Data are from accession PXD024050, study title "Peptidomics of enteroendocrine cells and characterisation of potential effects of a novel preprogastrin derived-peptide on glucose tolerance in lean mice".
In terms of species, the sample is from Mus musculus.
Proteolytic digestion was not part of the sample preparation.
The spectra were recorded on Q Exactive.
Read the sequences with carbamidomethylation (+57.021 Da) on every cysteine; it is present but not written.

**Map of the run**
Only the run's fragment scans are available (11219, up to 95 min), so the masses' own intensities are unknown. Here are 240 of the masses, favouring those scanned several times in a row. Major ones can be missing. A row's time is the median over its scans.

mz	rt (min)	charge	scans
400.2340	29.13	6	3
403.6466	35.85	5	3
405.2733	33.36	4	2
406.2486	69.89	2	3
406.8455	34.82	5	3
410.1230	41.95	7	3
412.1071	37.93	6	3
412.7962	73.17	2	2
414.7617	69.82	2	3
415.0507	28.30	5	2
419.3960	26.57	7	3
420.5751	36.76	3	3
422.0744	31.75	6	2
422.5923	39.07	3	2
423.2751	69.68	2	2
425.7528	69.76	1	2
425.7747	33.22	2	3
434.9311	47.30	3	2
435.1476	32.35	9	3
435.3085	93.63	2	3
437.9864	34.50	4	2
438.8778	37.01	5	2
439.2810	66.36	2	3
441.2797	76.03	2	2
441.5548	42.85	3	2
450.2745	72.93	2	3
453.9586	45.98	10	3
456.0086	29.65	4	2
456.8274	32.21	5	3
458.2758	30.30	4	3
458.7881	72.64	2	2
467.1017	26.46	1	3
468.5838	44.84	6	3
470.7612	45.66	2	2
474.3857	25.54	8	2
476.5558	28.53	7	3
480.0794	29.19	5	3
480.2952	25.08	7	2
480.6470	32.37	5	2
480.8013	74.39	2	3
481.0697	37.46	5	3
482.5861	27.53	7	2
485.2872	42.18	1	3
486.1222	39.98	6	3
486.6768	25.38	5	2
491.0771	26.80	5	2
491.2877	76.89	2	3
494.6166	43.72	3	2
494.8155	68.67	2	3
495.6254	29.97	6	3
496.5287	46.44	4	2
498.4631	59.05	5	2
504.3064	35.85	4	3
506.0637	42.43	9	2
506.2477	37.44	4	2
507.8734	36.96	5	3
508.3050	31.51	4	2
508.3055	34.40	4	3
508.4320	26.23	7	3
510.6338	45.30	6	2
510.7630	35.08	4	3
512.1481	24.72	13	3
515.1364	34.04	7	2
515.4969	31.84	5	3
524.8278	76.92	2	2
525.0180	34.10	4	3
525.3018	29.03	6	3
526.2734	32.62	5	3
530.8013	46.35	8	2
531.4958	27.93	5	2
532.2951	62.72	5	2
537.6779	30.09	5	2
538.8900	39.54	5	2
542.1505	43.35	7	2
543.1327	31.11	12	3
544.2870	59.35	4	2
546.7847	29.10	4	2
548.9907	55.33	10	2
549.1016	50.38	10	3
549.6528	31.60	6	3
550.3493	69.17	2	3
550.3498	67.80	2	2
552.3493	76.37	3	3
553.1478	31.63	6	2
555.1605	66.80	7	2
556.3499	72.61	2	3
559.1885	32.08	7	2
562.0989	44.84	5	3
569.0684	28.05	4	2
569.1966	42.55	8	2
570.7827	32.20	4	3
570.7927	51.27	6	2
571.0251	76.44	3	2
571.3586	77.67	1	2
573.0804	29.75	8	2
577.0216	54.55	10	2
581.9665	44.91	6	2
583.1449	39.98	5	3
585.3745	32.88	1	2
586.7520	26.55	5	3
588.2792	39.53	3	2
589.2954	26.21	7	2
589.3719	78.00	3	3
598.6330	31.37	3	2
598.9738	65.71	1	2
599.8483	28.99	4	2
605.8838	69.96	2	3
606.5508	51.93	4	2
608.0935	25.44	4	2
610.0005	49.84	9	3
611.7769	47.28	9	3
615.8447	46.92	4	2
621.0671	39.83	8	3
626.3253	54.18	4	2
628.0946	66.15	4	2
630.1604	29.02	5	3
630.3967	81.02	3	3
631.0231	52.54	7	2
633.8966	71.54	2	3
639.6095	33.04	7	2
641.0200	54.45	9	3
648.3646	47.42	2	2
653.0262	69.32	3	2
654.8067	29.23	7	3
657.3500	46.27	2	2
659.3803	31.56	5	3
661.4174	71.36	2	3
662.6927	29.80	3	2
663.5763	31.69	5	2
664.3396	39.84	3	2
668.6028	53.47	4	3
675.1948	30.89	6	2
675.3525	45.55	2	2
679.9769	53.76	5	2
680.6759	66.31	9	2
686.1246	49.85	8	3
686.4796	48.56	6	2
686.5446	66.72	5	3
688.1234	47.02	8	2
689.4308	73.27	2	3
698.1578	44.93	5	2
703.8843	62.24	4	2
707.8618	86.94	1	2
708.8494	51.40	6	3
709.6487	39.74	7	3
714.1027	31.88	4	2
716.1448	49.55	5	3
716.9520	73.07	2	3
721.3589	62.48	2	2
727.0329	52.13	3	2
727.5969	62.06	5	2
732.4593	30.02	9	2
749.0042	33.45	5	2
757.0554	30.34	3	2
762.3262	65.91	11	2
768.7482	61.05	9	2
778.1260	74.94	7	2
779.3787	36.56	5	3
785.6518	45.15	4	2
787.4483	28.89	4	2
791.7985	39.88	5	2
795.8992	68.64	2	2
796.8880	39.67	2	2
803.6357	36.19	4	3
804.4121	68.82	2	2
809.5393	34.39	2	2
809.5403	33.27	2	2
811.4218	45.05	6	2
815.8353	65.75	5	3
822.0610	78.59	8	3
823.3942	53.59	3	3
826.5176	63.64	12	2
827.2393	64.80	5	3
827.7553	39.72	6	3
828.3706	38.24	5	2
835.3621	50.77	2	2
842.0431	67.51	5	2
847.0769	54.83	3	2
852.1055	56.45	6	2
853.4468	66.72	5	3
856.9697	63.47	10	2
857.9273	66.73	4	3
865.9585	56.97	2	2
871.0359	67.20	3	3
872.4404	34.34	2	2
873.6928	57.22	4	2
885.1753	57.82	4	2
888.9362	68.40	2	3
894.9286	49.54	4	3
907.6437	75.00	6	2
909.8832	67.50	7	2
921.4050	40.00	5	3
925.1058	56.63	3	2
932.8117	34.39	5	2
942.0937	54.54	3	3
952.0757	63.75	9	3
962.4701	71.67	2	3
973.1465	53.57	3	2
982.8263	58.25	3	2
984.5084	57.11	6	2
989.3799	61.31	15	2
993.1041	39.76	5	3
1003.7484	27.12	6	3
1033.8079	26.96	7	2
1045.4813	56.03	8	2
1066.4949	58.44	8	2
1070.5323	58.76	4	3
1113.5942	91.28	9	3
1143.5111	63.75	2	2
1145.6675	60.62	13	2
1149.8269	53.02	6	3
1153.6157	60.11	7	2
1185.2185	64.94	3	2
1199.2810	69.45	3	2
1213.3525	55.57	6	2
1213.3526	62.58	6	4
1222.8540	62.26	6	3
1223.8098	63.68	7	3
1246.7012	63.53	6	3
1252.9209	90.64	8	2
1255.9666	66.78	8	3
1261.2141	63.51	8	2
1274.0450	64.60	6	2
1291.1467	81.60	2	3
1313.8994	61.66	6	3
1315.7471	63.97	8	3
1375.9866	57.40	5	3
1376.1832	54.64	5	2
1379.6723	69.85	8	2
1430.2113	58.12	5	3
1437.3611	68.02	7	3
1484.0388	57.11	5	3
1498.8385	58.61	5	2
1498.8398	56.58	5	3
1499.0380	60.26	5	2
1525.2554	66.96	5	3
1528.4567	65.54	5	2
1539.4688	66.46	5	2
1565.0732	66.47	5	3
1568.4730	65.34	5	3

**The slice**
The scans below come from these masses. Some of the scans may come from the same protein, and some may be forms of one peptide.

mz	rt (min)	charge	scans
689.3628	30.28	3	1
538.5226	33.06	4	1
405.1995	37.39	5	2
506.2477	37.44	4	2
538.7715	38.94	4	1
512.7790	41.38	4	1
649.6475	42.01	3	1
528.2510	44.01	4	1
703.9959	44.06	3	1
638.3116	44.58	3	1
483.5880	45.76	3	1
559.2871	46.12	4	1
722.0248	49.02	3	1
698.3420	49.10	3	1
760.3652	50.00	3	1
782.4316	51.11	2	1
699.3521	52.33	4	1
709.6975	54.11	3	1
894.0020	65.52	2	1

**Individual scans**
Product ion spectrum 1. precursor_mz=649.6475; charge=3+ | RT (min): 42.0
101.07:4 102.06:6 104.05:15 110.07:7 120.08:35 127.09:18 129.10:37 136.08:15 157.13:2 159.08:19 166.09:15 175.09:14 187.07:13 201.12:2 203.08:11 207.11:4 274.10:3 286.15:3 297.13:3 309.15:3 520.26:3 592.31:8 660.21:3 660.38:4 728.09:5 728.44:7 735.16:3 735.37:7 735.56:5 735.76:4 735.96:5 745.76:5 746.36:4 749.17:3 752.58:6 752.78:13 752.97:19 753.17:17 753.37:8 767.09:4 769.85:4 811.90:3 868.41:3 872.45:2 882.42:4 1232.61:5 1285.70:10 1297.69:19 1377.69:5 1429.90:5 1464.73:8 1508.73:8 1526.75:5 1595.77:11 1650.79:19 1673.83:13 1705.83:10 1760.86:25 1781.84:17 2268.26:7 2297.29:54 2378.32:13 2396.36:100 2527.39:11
Candidate peptides:
- DASFETKESRKEELMF (confidence 90%)
Source protein: Destrin (Dstn, Q9R0P5)
What each peak is: imm. E at 102.06, imm. M at 104.05, imm. F at 120.08, a2 at 159.08, y1 at 166.09, b2 at 187.07, b3 at 274.10, y2 at 297.13, y8(2+) at 520.26, b15-H2O(2+) at 882.42, y12-H2O at 1508.73, y12 at 1526.75, b14 at 1650.79, y13 at 1673.83, y14 at 1760.86, b15 at 1781.84

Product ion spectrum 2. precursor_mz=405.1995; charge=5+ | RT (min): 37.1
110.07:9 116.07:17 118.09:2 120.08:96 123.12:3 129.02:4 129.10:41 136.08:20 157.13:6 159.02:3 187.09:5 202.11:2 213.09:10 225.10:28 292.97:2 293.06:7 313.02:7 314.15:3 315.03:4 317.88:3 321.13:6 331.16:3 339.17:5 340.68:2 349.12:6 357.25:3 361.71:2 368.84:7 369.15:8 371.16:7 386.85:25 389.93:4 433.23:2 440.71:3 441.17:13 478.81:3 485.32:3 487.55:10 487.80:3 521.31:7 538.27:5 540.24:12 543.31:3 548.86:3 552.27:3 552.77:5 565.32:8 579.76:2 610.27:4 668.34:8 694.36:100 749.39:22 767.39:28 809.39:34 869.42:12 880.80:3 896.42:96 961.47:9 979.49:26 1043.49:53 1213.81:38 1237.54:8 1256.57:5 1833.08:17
Candidate peptides:
- SHTDVKVPDFSDYRRAE (confidence 99%)
Source protein: Cytochrome b-c1 complex subunit Rieske, mitochondrial (Uqcrfs1, Q9CR68)
What each peak is: imm. H at 110.07, imm. F at 120.08, imm. Y at 136.08, PD internal at 213.09, b2 at 225.10, y5-NH3(2+) at 339.17, b4 at 441.17, b5 at 540.24, y9(2+) at 579.76, b6 at 668.34, y5 at 694.36, b7-H2O at 749.39, y6 at 809.39, y7 at 896.42, b9-H2O at 961.47, b9 at 979.49, y8 at 1043.49

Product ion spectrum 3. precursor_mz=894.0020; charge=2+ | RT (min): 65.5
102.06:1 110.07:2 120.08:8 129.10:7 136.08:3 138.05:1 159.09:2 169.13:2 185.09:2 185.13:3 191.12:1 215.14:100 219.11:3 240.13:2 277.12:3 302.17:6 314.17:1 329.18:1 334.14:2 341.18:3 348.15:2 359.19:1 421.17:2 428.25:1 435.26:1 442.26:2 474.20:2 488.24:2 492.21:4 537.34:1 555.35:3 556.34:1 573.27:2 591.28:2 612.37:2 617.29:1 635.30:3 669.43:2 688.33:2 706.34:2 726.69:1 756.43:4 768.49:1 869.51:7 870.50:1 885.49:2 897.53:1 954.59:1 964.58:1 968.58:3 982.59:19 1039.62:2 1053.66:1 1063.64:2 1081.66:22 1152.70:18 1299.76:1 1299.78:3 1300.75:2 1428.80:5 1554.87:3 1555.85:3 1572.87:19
Candidate peptides:
- IAEKLGGSLIVAFEGSPV (confidence 99%)
Source protein: Destrin (Dstn, Q9R0P5)
What each peak is: imm. E at 102.06, imm. F at 120.08, SP internal at 185.09, b2 at 185.13, AF-CO internal at 191.12, y2 at 215.14, AF internal at 219.11, FE internal at 277.12, y3 at 302.17, b3 at 314.17, AEK internal at 329.18, FEG internal at 334.14, y4-H2O at 341.18, AFE internal at 348.15, y4 at 359.19, FEGS internal at 421.17, EKLG internal at 428.25, b9(2+) at 435.26, b4 at 442.26, y5 at 488.24, b5-H2O at 537.34, b5 at 555.35, b6 at 612.37, y6-H2O at 617.29, y6 at 635.30, y7-H2O at 688.33, y7 at 706.34, b8 at 756.43, b9 at 869.51, parent-NH3(2+) at 885.49, b10-H2O at 964.58, b10 at 982.59, b11-H2O at 1063.64, b11 at 1081.66, b12 at 1152.70, b13 at 1299.76, b13+i at 1300.75, b14 at 1428.80, b16-H2O at 1554.87, b16-NH3 at 1555.85, b16 at 1572.87

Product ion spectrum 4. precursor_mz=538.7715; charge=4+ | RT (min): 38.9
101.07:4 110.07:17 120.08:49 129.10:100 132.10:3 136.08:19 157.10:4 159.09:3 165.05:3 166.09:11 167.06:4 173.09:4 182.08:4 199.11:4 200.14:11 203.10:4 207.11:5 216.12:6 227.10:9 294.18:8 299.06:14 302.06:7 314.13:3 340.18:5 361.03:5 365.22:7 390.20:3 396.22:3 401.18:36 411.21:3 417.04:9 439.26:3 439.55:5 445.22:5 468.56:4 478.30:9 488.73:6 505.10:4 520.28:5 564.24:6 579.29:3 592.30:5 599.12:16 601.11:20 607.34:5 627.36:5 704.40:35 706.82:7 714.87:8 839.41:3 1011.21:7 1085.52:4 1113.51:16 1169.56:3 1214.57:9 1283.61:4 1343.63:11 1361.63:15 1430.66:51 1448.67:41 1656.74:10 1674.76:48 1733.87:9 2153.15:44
Candidate peptides:
- REDYKFHHTFSPEIAKF (confidence 99%)
Source protein: Protein disulfide-isomerase A4 (Pdia4, P08003)
What each peak is: imm. H at 110.07, imm. F at 120.08, imm. Y at 136.08, y1 at 166.09, PE-CO internal at 199.11, AK internal at 200.14, PE internal at 227.10, y2 at 294.18, SPE internal at 314.13, PEI internal at 340.18, y3 at 365.22, y7(2+) at 396.22, b3 at 401.18, y4 at 478.30, b7(2+) at 488.73, y9(2+) at 520.28, b4 at 564.24, y5 at 607.34, y6 at 704.40, a8 at 1085.52, b8 at 1113.51, b9 at 1214.57, b10-H2O at 1343.63, b10 at 1361.63, b11-H2O at 1430.66, b11 at 1448.67, b13-H2O at 1656.74, b13 at 1674.76, y14-H2O at 1733.87

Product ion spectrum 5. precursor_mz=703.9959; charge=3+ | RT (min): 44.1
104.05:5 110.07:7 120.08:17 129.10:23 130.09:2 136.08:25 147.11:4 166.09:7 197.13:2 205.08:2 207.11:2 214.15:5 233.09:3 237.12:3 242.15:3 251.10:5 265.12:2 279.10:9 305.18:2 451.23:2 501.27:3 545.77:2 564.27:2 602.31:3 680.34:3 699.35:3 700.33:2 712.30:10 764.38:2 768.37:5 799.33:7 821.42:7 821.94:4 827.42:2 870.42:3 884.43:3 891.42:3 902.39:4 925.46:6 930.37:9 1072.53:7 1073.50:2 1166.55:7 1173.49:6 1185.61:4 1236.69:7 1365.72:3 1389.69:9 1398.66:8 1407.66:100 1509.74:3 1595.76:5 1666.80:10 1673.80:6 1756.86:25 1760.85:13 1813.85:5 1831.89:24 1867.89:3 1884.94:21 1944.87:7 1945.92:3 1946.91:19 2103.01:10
Relative to scan 1, the neutral mass is about 163.05 Da heavier. Recurring here: scan 1's y1, y13 and y14. Shifted by that mass: scan 1's b14 to 1813.85 (b15 here), b15 to 1944.87 (b16 here).
Candidate peptides:
- YDASFETKESRKEELMF (confidence 90%)
Source protein: Destrin (Dstn, Q9R0P5)
What each peak is: imm. M at 104.05, imm. F at 120.08, imm. Y at 136.08, y1 at 166.09, a2 at 251.10, b2 at 279.10, KESR internal at 501.27, y11(2+) at 699.35, y12-NH3 at 1509.74, y13 at 1673.80, y14 at 1760.85, b15 at 1813.85, y15 at 1831.89, b16 at 1944.87, y16 at 1946.91

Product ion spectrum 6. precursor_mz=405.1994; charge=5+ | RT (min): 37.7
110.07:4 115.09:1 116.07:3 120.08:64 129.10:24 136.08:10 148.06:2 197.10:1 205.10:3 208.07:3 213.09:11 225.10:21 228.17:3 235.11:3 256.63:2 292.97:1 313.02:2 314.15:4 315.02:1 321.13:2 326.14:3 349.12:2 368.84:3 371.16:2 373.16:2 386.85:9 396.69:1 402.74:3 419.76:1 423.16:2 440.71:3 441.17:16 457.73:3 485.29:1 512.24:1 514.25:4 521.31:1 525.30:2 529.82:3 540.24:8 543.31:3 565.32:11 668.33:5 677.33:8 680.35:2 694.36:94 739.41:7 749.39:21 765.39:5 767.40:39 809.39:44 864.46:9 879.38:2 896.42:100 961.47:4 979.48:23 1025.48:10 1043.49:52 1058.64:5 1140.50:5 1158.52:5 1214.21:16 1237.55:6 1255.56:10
The same precursor as scan 2. The peaks in common include that scan's b4, b5, b6, b9, y5, y6, y7 and y8.
Candidate peptides:
- SHTDVKVPDFSDYRRAE (confidence 99%)
Source protein: Cytochrome b-c1 complex subunit Rieske, mitochondrial (Uqcrfs1, Q9CR68)
What each peak is: imm. H at 110.07, imm. F at 120.08, imm. Y at 136.08, y1 at 148.06, a2 at 197.10, PD internal at 213.09, b2 at 225.10, VK internal at 228.17, FS internal at 235.11, b3 at 326.14, y6-NH3(2+) at 396.69, b4-H2O at 423.16, b4 at 441.17, a5 at 512.24, b5 at 540.24, b6 at 668.33, y5-NH3 at 677.33, y5 at 694.36, a7 at 739.41, b7-H2O at 749.39, b7 at 767.40, y6 at 809.39, b8 at 864.46, y7 at 896.42, b9-H2O at 961.47, b9 at 979.48, y8-H2O at 1025.48, y8 at 1043.49, y9-H2O at 1140.50, y9 at 1158.52, y10-H2O at 1237.55, y10 at 1255.56

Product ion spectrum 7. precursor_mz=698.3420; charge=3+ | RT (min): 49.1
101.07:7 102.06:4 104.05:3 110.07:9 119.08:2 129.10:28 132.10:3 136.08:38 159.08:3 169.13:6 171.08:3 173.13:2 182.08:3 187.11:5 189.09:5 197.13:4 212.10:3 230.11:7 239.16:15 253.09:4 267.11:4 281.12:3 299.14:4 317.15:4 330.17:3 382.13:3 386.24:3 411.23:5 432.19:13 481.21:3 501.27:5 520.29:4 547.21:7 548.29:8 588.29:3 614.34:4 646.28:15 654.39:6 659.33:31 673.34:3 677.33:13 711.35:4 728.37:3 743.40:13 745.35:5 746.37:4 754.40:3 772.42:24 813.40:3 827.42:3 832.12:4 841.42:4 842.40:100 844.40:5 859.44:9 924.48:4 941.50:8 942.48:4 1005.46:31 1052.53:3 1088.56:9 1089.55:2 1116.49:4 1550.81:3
Candidate peptides:
- SAKVSDAISTQYPVVDHEF (confidence 99%)
Source protein: Succinate dehydrogenase [ubiquinone] flavoprotein subunit, mitochondrial (Sdha, Q8K2B3)
What each peak is: imm. Q at 101.07, imm. E at 102.06, imm. H at 110.07, imm. Y at 136.08, b2 at 159.08, PV-CO internal at 169.13, ST-H2O internal at 171.08, VS internal at 187.11, ST internal at 189.09, PV internal at 197.13, TQ-H2O internal at 212.10, TQ internal at 230.11, DH internal at 253.09, HE internal at 267.11, STQ-H2O internal at 299.14, STQ internal at 317.15, b7(2+) at 330.17, DHE internal at 382.13, b4 at 386.24, PVVD internal at 411.23, y3 at 432.19, VDHE internal at 481.21, y4 at 547.21, b6 at 588.29, y5 at 646.28, b7 at 659.33, PVVDHE internal at 677.33, y6 at 745.35, b8-H2O at 754.40, b8 at 772.42, y7 at 842.40, b9 at 859.44, b10-H2O at 942.48, y8 at 1005.46, b11 at 1088.56, y9-NH3 at 1116.49

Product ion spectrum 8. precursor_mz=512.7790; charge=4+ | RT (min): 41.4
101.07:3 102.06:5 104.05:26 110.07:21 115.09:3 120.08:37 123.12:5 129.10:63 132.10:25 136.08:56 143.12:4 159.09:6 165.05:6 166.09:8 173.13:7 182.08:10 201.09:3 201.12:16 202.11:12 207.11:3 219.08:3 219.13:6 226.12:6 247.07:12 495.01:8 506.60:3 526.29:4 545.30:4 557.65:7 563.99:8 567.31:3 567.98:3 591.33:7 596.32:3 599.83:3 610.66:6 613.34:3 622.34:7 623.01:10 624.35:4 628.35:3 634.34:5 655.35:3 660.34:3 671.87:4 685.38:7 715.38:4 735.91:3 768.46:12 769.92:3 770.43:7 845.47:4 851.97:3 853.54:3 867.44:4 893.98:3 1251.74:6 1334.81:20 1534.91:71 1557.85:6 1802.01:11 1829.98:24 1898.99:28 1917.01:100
Candidate peptides:
- MDIKEHLHVVKRDIDSL (confidence 90%)
Source protein: Protein ERGIC-53 (Lman1, Q9D0F3)
What each peak is: imm. E at 102.06, imm. M at 104.05, imm. H at 110.07, y1 at 132.10, y2-H2O at 201.12, a2 at 219.08, y2 at 219.13, b2 at 247.07, y10(2+) at 591.33, b15(3+) at 610.66, b7 at 867.44, y15 at 1802.01, b15 at 1829.98, b16-H2O at 1898.99, b16 at 1917.01

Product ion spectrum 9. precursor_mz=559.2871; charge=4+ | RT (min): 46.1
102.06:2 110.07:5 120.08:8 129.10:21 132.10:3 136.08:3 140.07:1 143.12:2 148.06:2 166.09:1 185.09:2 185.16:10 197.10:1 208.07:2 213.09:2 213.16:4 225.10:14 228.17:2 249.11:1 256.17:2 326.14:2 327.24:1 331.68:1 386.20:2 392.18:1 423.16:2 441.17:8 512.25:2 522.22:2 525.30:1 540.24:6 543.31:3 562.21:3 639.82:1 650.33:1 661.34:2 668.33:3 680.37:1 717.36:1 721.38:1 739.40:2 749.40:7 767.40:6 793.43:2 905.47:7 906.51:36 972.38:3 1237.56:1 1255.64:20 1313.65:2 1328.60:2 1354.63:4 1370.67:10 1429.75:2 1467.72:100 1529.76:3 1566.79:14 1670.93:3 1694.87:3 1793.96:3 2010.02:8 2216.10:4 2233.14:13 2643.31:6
Against scan 2, the neutral mass is about 212.16 Da heavier. Shared peaks include scan 2's b2, b4, b5 and b6. Moved by the same mass: that scan's y5 to 906.51 (y7 here), y8 to 1255.64 (y10 here).
Candidate peptides:
- SHTDVKVPDFSDYRRAEVL (confidence 99%)
Source protein: Cytochrome b-c1 complex subunit Rieske, mitochondrial (Uqcrfs1, Q9CR68)
What each peak is: imm. E at 102.06, imm. H at 110.07, imm. F at 120.08, y1 at 132.10, imm. Y at 136.08, PD-CO internal at 185.09, a2 at 197.10, PD internal at 213.09, y2-H2O at 213.16, b2 at 225.10, VK internal at 228.17, b3 at 326.14, VKV internal at 327.24, b4-H2O at 423.16, b4 at 441.17, a5 at 512.25, b5 at 540.24, PDFSD internal at 562.21, b6-H2O at 650.33, b6 at 668.33, b7-H2O at 749.40, b7 at 767.40, y7 at 906.51, y10 at 1255.64, b12 at 1328.60, y11 at 1370.67, y12 at 1467.72, y13 at 1566.79, y14 at 1694.87, y15 at 1793.96, y17 at 2010.02

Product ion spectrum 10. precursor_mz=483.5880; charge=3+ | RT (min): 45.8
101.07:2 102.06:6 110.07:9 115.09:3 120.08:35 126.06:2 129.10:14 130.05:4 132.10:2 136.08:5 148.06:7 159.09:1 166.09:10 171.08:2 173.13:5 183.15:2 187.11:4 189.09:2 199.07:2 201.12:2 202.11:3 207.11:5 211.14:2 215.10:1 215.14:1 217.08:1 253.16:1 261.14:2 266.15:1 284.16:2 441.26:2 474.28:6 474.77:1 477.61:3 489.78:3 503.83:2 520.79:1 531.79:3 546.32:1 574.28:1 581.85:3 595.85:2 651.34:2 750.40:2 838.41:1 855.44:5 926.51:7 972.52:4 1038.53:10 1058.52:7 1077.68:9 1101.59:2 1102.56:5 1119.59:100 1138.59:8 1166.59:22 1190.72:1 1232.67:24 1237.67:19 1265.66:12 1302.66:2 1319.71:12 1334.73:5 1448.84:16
Candidate peptides:
- ESIGDRELRQVF (confidence 99%)
Source protein: Protein ERGIC-53 (Lman1, Q9D0F3)
What each peak is: imm. Q at 101.07, a1 at 102.06, imm. F at 120.08, y1 at 166.09, SI-CO internal at 173.13, a2 at 189.09, b2-H2O at 199.07, SI internal at 201.12, b2 at 217.08, y7(2+) at 474.28, y8(2+) at 531.79, b9-H2O at 1038.53, y9-H2O at 1101.59, y9-NH3 at 1102.56, y9 at 1119.59, b10-H2O at 1166.59, y10 at 1232.67, b11-H2O at 1265.66, y11 at 1319.71

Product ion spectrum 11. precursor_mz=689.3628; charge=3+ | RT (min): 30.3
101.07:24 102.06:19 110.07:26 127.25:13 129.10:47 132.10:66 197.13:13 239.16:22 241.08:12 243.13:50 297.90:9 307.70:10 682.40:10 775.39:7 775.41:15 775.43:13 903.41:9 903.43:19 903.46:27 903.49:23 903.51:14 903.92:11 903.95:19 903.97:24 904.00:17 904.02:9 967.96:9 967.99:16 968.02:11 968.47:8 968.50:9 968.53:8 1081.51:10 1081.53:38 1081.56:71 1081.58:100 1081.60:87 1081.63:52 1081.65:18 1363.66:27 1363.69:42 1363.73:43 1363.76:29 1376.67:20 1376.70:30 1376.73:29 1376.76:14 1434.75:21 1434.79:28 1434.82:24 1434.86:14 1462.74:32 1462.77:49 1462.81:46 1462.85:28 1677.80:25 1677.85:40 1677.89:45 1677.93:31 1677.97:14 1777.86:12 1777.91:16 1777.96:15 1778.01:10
Candidate peptides:
- ISRRGAGTPGQPGQVSQQEL (confidence 90%)
Source protein: Protein ERGIC-53 (Lman1, Q9D0F3)
What each peak is: imm. Q at 101.07, imm. E at 102.06, y1 at 132.10, y2-H2O at 243.13, b16(2+) at 775.41, b18(2+) at 903.46, b19(2+) at 967.99, y9-NH3 at 968.47, b11 at 1081.58, b14 at 1363.73, a15 at 1434.79, b15 at 1462.77, b17 at 1677.89

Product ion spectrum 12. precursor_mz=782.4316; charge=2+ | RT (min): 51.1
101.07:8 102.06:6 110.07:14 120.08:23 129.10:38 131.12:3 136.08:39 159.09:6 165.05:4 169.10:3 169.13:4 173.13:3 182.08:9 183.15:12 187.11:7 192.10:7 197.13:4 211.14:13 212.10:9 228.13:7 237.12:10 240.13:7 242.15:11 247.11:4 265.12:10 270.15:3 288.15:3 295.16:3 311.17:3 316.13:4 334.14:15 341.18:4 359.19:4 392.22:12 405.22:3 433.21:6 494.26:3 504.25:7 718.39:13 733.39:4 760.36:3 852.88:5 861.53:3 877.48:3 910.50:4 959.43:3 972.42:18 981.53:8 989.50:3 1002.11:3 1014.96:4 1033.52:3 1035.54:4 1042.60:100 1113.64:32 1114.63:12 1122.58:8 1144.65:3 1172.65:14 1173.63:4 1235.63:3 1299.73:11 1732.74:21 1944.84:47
Candidate peptides:
- YTSVAPVLRGQPIY (confidence 99%)
Source protein: Polypyrimidine tract-binding protein 1 (Ptbp1, P17225)
What each peak is: imm. Q at 101.07, imm. Y at 136.08, AP internal at 169.10, PV-CO internal at 169.13, y1 at 182.08, PI-CO internal at 183.15, SV internal at 187.11, PV internal at 197.13, PI internal at 211.14, a2 at 237.12, b2-H2O at 247.11, b2 at 265.12, TSV-H2O internal at 270.15, TSV internal at 288.15, y2 at 295.16, b3-H2O at 334.14, TSVA internal at 359.19, y3 at 392.22, b4-H2O at 433.21, b5-H2O at 504.25, y6 at 733.39, y9 at 1042.60, y10 at 1113.64, a11 at 1144.65, b11 at 1172.65, y12 at 1299.73

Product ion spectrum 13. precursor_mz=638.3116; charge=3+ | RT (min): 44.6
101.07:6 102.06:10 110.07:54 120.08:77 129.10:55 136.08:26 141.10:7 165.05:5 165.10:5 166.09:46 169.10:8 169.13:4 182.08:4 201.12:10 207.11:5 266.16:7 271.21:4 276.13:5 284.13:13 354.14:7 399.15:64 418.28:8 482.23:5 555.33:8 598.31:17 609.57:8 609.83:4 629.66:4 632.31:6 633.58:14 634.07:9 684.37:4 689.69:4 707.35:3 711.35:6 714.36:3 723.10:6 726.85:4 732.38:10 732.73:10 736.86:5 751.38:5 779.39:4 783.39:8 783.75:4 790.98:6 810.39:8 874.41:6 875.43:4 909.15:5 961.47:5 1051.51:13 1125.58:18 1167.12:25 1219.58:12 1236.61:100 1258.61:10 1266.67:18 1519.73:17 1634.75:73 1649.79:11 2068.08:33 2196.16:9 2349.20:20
Candidate peptides:
- FQKGHPDLQGQPADDIF (confidence 99%)
Source protein: Protein ERGIC-53 (Lman1, Q9D0F3)
What each peak is: imm. Q at 101.07, imm. H at 110.07, imm. F at 120.08, PA-CO internal at 141.10, y1 at 166.09, PA internal at 169.10, b2 at 276.13, PAD internal at 284.13, PADD internal at 399.15, b5 at 598.31, parent-H2O(3+) at 632.31, b7 at 810.39, b16(2+) at 874.41, b11-NH3 at 1219.58, b11 at 1236.61, b14 at 1519.73, b15 at 1634.75

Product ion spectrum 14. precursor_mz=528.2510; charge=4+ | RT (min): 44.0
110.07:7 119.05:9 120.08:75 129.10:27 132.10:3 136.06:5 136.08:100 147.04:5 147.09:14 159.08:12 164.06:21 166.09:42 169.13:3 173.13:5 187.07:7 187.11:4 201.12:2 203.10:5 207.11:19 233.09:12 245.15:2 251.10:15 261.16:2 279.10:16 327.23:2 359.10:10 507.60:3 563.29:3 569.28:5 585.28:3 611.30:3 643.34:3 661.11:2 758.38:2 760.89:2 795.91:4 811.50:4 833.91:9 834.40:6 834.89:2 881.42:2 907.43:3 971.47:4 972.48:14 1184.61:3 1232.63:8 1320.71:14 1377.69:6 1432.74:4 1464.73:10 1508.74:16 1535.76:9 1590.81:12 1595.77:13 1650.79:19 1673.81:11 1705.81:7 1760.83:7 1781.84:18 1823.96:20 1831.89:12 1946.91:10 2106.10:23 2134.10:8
Same neutral mass as scan 5, at another charge and at about the same time. Recurring here: that scan's b2, y1, y13, y15 and y16.
Candidate peptides:
- YDASFETKESRKEELMF (confidence 90%)
Source protein: Destrin (Dstn, Q9R0P5)
What each peak is: imm. F at 120.08, imm. Y at 136.08, AS internal at 159.08, y1 at 166.09, DA internal at 187.07, a2 at 251.10, b2 at 279.10, y15(3+) at 611.30, b15(2+) at 907.43, y12-H2O at 1508.74, y13 at 1673.81, y15 at 1831.89, y16 at 1946.91

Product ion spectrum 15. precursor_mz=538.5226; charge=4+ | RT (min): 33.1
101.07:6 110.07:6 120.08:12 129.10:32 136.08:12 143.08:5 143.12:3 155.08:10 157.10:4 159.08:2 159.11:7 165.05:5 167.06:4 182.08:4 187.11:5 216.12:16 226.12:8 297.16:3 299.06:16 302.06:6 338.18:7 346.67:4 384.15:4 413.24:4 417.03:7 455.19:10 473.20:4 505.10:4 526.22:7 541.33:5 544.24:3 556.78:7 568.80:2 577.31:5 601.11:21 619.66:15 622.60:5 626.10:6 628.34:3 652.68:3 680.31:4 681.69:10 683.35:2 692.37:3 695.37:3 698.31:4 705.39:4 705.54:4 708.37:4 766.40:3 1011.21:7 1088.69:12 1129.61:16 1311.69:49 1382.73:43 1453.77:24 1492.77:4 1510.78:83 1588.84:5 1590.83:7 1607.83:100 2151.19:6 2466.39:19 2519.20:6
Candidate peptides:
- TGGDAAAPGAAGTQAELPHRRF (confidence 90%)
Source protein: Protein ERGIC-53 (Lman1, Q9D0F3)
What each peak is: imm. Q at 101.07, imm. H at 110.07, imm. F at 120.08, AA internal at 143.08, PG internal at 155.08, b2 at 159.08, APG internal at 226.12, AAPG internal at 297.16, b5-H2O at 384.15, y6(2+) at 413.24, b6-H2O at 455.19, b6 at 473.20, b7-H2O at 526.22, b7 at 544.24, y9-NH3(2+) at 568.80, y9(2+) at 577.31, y12-NH3(2+) at 683.35, y5-NH3 at 695.37, b9 at 698.31, y11 at 1311.69, y12 at 1382.73, y13 at 1453.77, y14-H2O at 1492.77, y14 at 1510.78, y15-NH3 at 1590.83, y15 at 1607.83

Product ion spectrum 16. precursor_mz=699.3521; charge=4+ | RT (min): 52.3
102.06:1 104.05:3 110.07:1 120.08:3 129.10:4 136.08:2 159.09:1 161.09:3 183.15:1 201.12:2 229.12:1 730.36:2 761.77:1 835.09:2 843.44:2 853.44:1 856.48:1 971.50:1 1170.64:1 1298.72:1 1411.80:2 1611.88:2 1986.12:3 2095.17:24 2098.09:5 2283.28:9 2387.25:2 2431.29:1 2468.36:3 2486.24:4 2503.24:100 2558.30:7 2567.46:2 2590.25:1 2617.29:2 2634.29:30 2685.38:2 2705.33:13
Candidate peptides:
- (ac)-MERASLIQKAKLAEQAERYEDMAA (confidence 90%)
Source protein: 14-3-3 protein sigma (Sfn, O70456)
What each peak is: imm. E at 102.06, imm. M at 104.05, imm. Y at 136.08, y2 at 161.09, SL internal at 201.12, b6 at 730.36, b21(3+) at 835.09, b7 at 843.44, b8 at 971.50, b10 at 1170.64, b11 at 1298.72, b12 at 1411.80, b14 at 1611.88, b21-NH3 at 2486.24, b21 at 2503.24, b22-NH3 at 2617.29, b22 at 2634.29, b23 at 2705.33

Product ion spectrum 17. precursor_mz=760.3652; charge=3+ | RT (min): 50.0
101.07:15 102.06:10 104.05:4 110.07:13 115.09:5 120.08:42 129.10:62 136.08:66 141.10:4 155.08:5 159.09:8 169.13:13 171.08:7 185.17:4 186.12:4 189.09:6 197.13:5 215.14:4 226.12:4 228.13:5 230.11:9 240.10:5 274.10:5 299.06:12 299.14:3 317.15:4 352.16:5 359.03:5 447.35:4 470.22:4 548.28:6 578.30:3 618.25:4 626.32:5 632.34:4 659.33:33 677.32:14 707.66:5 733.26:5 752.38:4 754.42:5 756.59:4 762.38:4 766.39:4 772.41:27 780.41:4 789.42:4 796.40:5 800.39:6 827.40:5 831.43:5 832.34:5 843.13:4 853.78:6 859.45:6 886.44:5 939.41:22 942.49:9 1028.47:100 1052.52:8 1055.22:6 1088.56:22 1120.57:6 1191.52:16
Against scan 7, the neutral mass is about 186.07 Da heavier. The peaks in common include that scan's b7, b8, b9 and b11. Shifted by that mass: scan 7's y3 to 618.25 (y5 here), y5 to 832.34 (y7 here), y7 to 1028.47 (y9 here), y8 to 1191.52 (y10 here).
Candidate peptides:
- SAKVSDAISTQYPVVDHEFDA (confidence 90%)
Source protein: Succinate dehydrogenase [ubiquinone] flavoprotein subunit, mitochondrial (Sdha, Q8K2B3)
What each peak is: imm. Q at 101.07, imm. E at 102.06, imm. H at 110.07, imm. F at 120.08, imm. Y at 136.08, PV-CO internal at 169.13, ST-H2O internal at 171.08, ST internal at 189.09, PV internal at 197.13, b5-H2O(2+) at 228.13, TQ internal at 230.11, SDA internal at 274.10, STQ-H2O internal at 299.14, STQ internal at 317.15, VDH internal at 352.16, y5 at 618.25, b12(2+) at 626.32, b7 at 659.33, PVVDHE internal at 677.32, b8-H2O at 754.42, b8 at 772.41, b16(2+) at 831.43, y7 at 832.34, b9 at 859.45, b10-H2O at 942.49, y9 at 1028.47, b11 at 1088.56, y10 at 1191.52

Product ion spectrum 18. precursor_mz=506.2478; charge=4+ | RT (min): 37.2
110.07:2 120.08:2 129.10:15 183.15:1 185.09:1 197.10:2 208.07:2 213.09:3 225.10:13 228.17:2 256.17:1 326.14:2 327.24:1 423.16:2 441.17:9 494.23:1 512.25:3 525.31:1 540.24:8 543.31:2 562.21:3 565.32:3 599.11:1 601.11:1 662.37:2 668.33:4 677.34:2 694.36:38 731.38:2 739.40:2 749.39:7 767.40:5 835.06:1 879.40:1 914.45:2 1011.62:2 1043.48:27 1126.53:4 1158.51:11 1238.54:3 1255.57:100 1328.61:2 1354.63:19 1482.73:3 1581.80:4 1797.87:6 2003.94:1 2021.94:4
Same neutral mass as scan 2, in a different charge state and at about the same time. The peaks in common include scan 2's b2, b4, b5, b6, y5 and y8.
Candidate peptides:
- SHTDVKVPDFSDYRRAE (confidence 99%)
Source protein: Cytochrome b-c1 complex subunit Rieske, mitochondrial (Uqcrfs1, Q9CR68)
What each peak is: imm. H at 110.07, imm. F at 120.08, PD-CO internal at 185.09, a2 at 197.10, PD internal at 213.09, b2 at 225.10, VK internal at 228.17, b3 at 326.14, VKV internal at 327.24, b4-H2O at 423.16, b4 at 441.17, a5 at 512.25, b5 at 540.24, PDFSD internal at 562.21, b6 at 668.33, y5-NH3 at 677.34, y5 at 694.36, a7 at 739.40, b7-H2O at 749.39, b7 at 767.40, y7-NH3 at 879.40, y8 at 1043.48, y9 at 1158.51, y10-NH3 at 1238.54, y10 at 1255.57, b12 at 1328.61, y11 at 1354.63, y12 at 1482.73, y13 at 1581.80, y15 at 1797.87

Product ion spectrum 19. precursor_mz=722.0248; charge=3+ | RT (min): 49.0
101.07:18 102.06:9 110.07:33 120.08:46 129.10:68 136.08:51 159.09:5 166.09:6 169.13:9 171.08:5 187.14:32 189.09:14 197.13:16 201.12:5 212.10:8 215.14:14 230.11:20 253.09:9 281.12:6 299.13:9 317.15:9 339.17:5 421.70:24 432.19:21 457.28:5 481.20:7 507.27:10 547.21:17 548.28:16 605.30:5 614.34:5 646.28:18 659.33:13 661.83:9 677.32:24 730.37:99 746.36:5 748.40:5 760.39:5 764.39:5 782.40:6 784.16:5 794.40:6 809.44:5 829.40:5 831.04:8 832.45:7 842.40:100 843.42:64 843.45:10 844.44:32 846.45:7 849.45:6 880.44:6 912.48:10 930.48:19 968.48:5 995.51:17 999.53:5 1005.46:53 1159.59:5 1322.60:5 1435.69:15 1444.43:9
Relative to scan 7, this peptide measures about 71.05 Da heavier. Recurring here: that scan's y3, y4, y5, y7 and y8. Shifted by that mass: scan 7's b4 to 457.28 (b5 here), b6 to 659.33 (b7 here), b7 to 730.37 (b8 here), b9 to 930.48 (b10 here), b11 to 1159.59 (b12 here).
Candidate peptides:
- ASAKVSDAISTQYPVVDHEF (confidence 99%)
Source protein: Succinate dehydrogenase [ubiquinone] flavoprotein subunit, mitochondrial (Sdha, Q8K2B3)
What each peak is: imm. Q at 101.07, imm. E at 102.06, imm. H at 110.07, imm. F at 120.08, imm. Y at 136.08, y1 at 166.09, PV-CO internal at 169.13, ST-H2O internal at 171.08, ST internal at 189.09, PV internal at 197.13, IS internal at 201.12, b3-H2O at 212.10, b3 at 230.11, DH internal at 253.09, STQ-H2O internal at 299.13, STQ internal at 317.15, y7(2+) at 421.70, y3 at 432.19, b5 at 457.28, VDHE internal at 481.20, b11-H2O(2+) at 507.27, y4 at 547.21, PVVDH internal at 548.28, y5 at 646.28, b7 at 659.33, b13(2+) at 661.83, PVVDHE internal at 677.32, b8 at 730.37, y7 at 842.40, b9 at 843.45, b10-H2O at 912.48, b10 at 930.48, y8 at 1005.46, b12 at 1159.59

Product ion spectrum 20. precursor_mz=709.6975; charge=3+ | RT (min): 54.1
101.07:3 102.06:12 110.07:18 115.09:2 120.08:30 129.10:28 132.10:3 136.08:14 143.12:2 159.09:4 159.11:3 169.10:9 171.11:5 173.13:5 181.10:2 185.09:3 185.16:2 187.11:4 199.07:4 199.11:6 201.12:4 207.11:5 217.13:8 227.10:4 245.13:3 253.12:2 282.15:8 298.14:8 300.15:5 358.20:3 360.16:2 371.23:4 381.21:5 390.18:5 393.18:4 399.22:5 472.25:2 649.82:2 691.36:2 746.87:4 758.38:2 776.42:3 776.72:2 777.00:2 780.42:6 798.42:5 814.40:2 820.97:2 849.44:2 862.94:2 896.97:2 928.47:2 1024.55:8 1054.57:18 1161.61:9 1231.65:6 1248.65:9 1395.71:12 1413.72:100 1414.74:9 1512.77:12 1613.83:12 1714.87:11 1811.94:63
Candidate peptides:
- VSEPTTVPFDVRPGGVVHSF (confidence 99%)
Source protein: Myeloid-derived growth factor (Mydgf, Q9CPT4)
What each peak is: imm. E at 102.06, imm. H at 110.07, imm. F at 120.08, a2 at 159.11, b2-H2O at 169.10, PT-CO internal at 171.11, TV-CO internal at 173.13, PT-H2O internal at 181.10, b2 at 187.11, PT internal at 199.11, TV internal at 201.12, EP internal at 227.10, y4(2+) at 245.13, y2 at 253.12, PTT-H2O internal at 282.15, b3-H2O at 298.14, PTT internal at 300.15, PFD internal at 360.16, y3 at 390.18, PTTV internal at 399.22, y15-H2O(2+) at 798.42, y16-NH3(2+) at 849.44, y10 at 1054.57, y13-H2O at 1395.71, y13 at 1413.72, y14 at 1512.77, y15 at 1613.83, y16 at 1714.87, y17 at 1811.94

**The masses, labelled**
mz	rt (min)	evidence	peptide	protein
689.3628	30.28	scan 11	ISRRGAGTPGQPGQVSQQEL	Lman1
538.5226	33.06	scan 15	TGGDAAAPGAAGTQAELPHRRF	Lman1
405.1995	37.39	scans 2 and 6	SHTDVKVPDFSDYRRAE	Uqcrfs1
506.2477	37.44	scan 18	SHTDVKVPDFSDYRRAE	Uqcrfs1
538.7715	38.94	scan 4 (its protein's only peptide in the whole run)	REDYKFHHTFSPEIAKF	Pdia4 (rests on one peptide)
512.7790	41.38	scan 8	MDIKEHLHVVKRDIDSL	Lman1
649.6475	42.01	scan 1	DASFETKESRKEELMF	Dstn
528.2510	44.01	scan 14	YDASFETKESRKEELMF	Dstn
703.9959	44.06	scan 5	YDASFETKESRKEELMF	Dstn
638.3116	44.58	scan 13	FQKGHPDLQGQPADDIF	Lman1
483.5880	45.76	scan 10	ESIGDRELRQVF	Lman1
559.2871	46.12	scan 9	SHTDVKVPDFSDYRRAEVL	Uqcrfs1
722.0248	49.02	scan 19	ASAKVSDAISTQYPVVDHEF	Sdha
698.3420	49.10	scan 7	SAKVSDAISTQYPVVDHEF	Sdha
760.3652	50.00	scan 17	SAKVSDAISTQYPVVDHEFDA	Sdha
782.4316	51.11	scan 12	YTSVAPVLRGQPIY	Ptbp1
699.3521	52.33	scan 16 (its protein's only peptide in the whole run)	(ac)-MERASLIQKAKLAEQAERYEDMAA	Sfn (rests on one peptide)
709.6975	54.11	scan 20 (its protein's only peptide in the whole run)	VSEPTTVPFDVRPGGVVHSF	Mydgf (rests on one peptide)
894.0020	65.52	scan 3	IAEKLGGSLIVAFEGSPV	Dstn

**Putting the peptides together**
- Scans 1, 3, 5 and 14: 3 peptides of Destrin (Dstn, Q9R0P5). These scans cover residues 85-101 and 148-165 of its 165 residues.
- Scans 2, 6, 9 and 18: 2 peptides of Cytochrome b-c1 complex subunit Rieske, mitochondrial (Uqcrfs1, Q9CR68). These scans cover residues 79-97 of its 274 residues.
- Scans 7, 17 and 19: 3 peptides of Succinate dehydrogenase [ubiquinone] flavoprotein subunit, mitochondrial (Sdha, Q8K2B3). These scans cover residues 43-64 of its 664 residues.
- Scans 8, 10, 11, 13 and 15: 5 peptides of Protein ERGIC-53 (Lman1, Q9D0F3). These scans cover residues 33-54, 315-343, 378-397 and 444-460 of its 517 residues.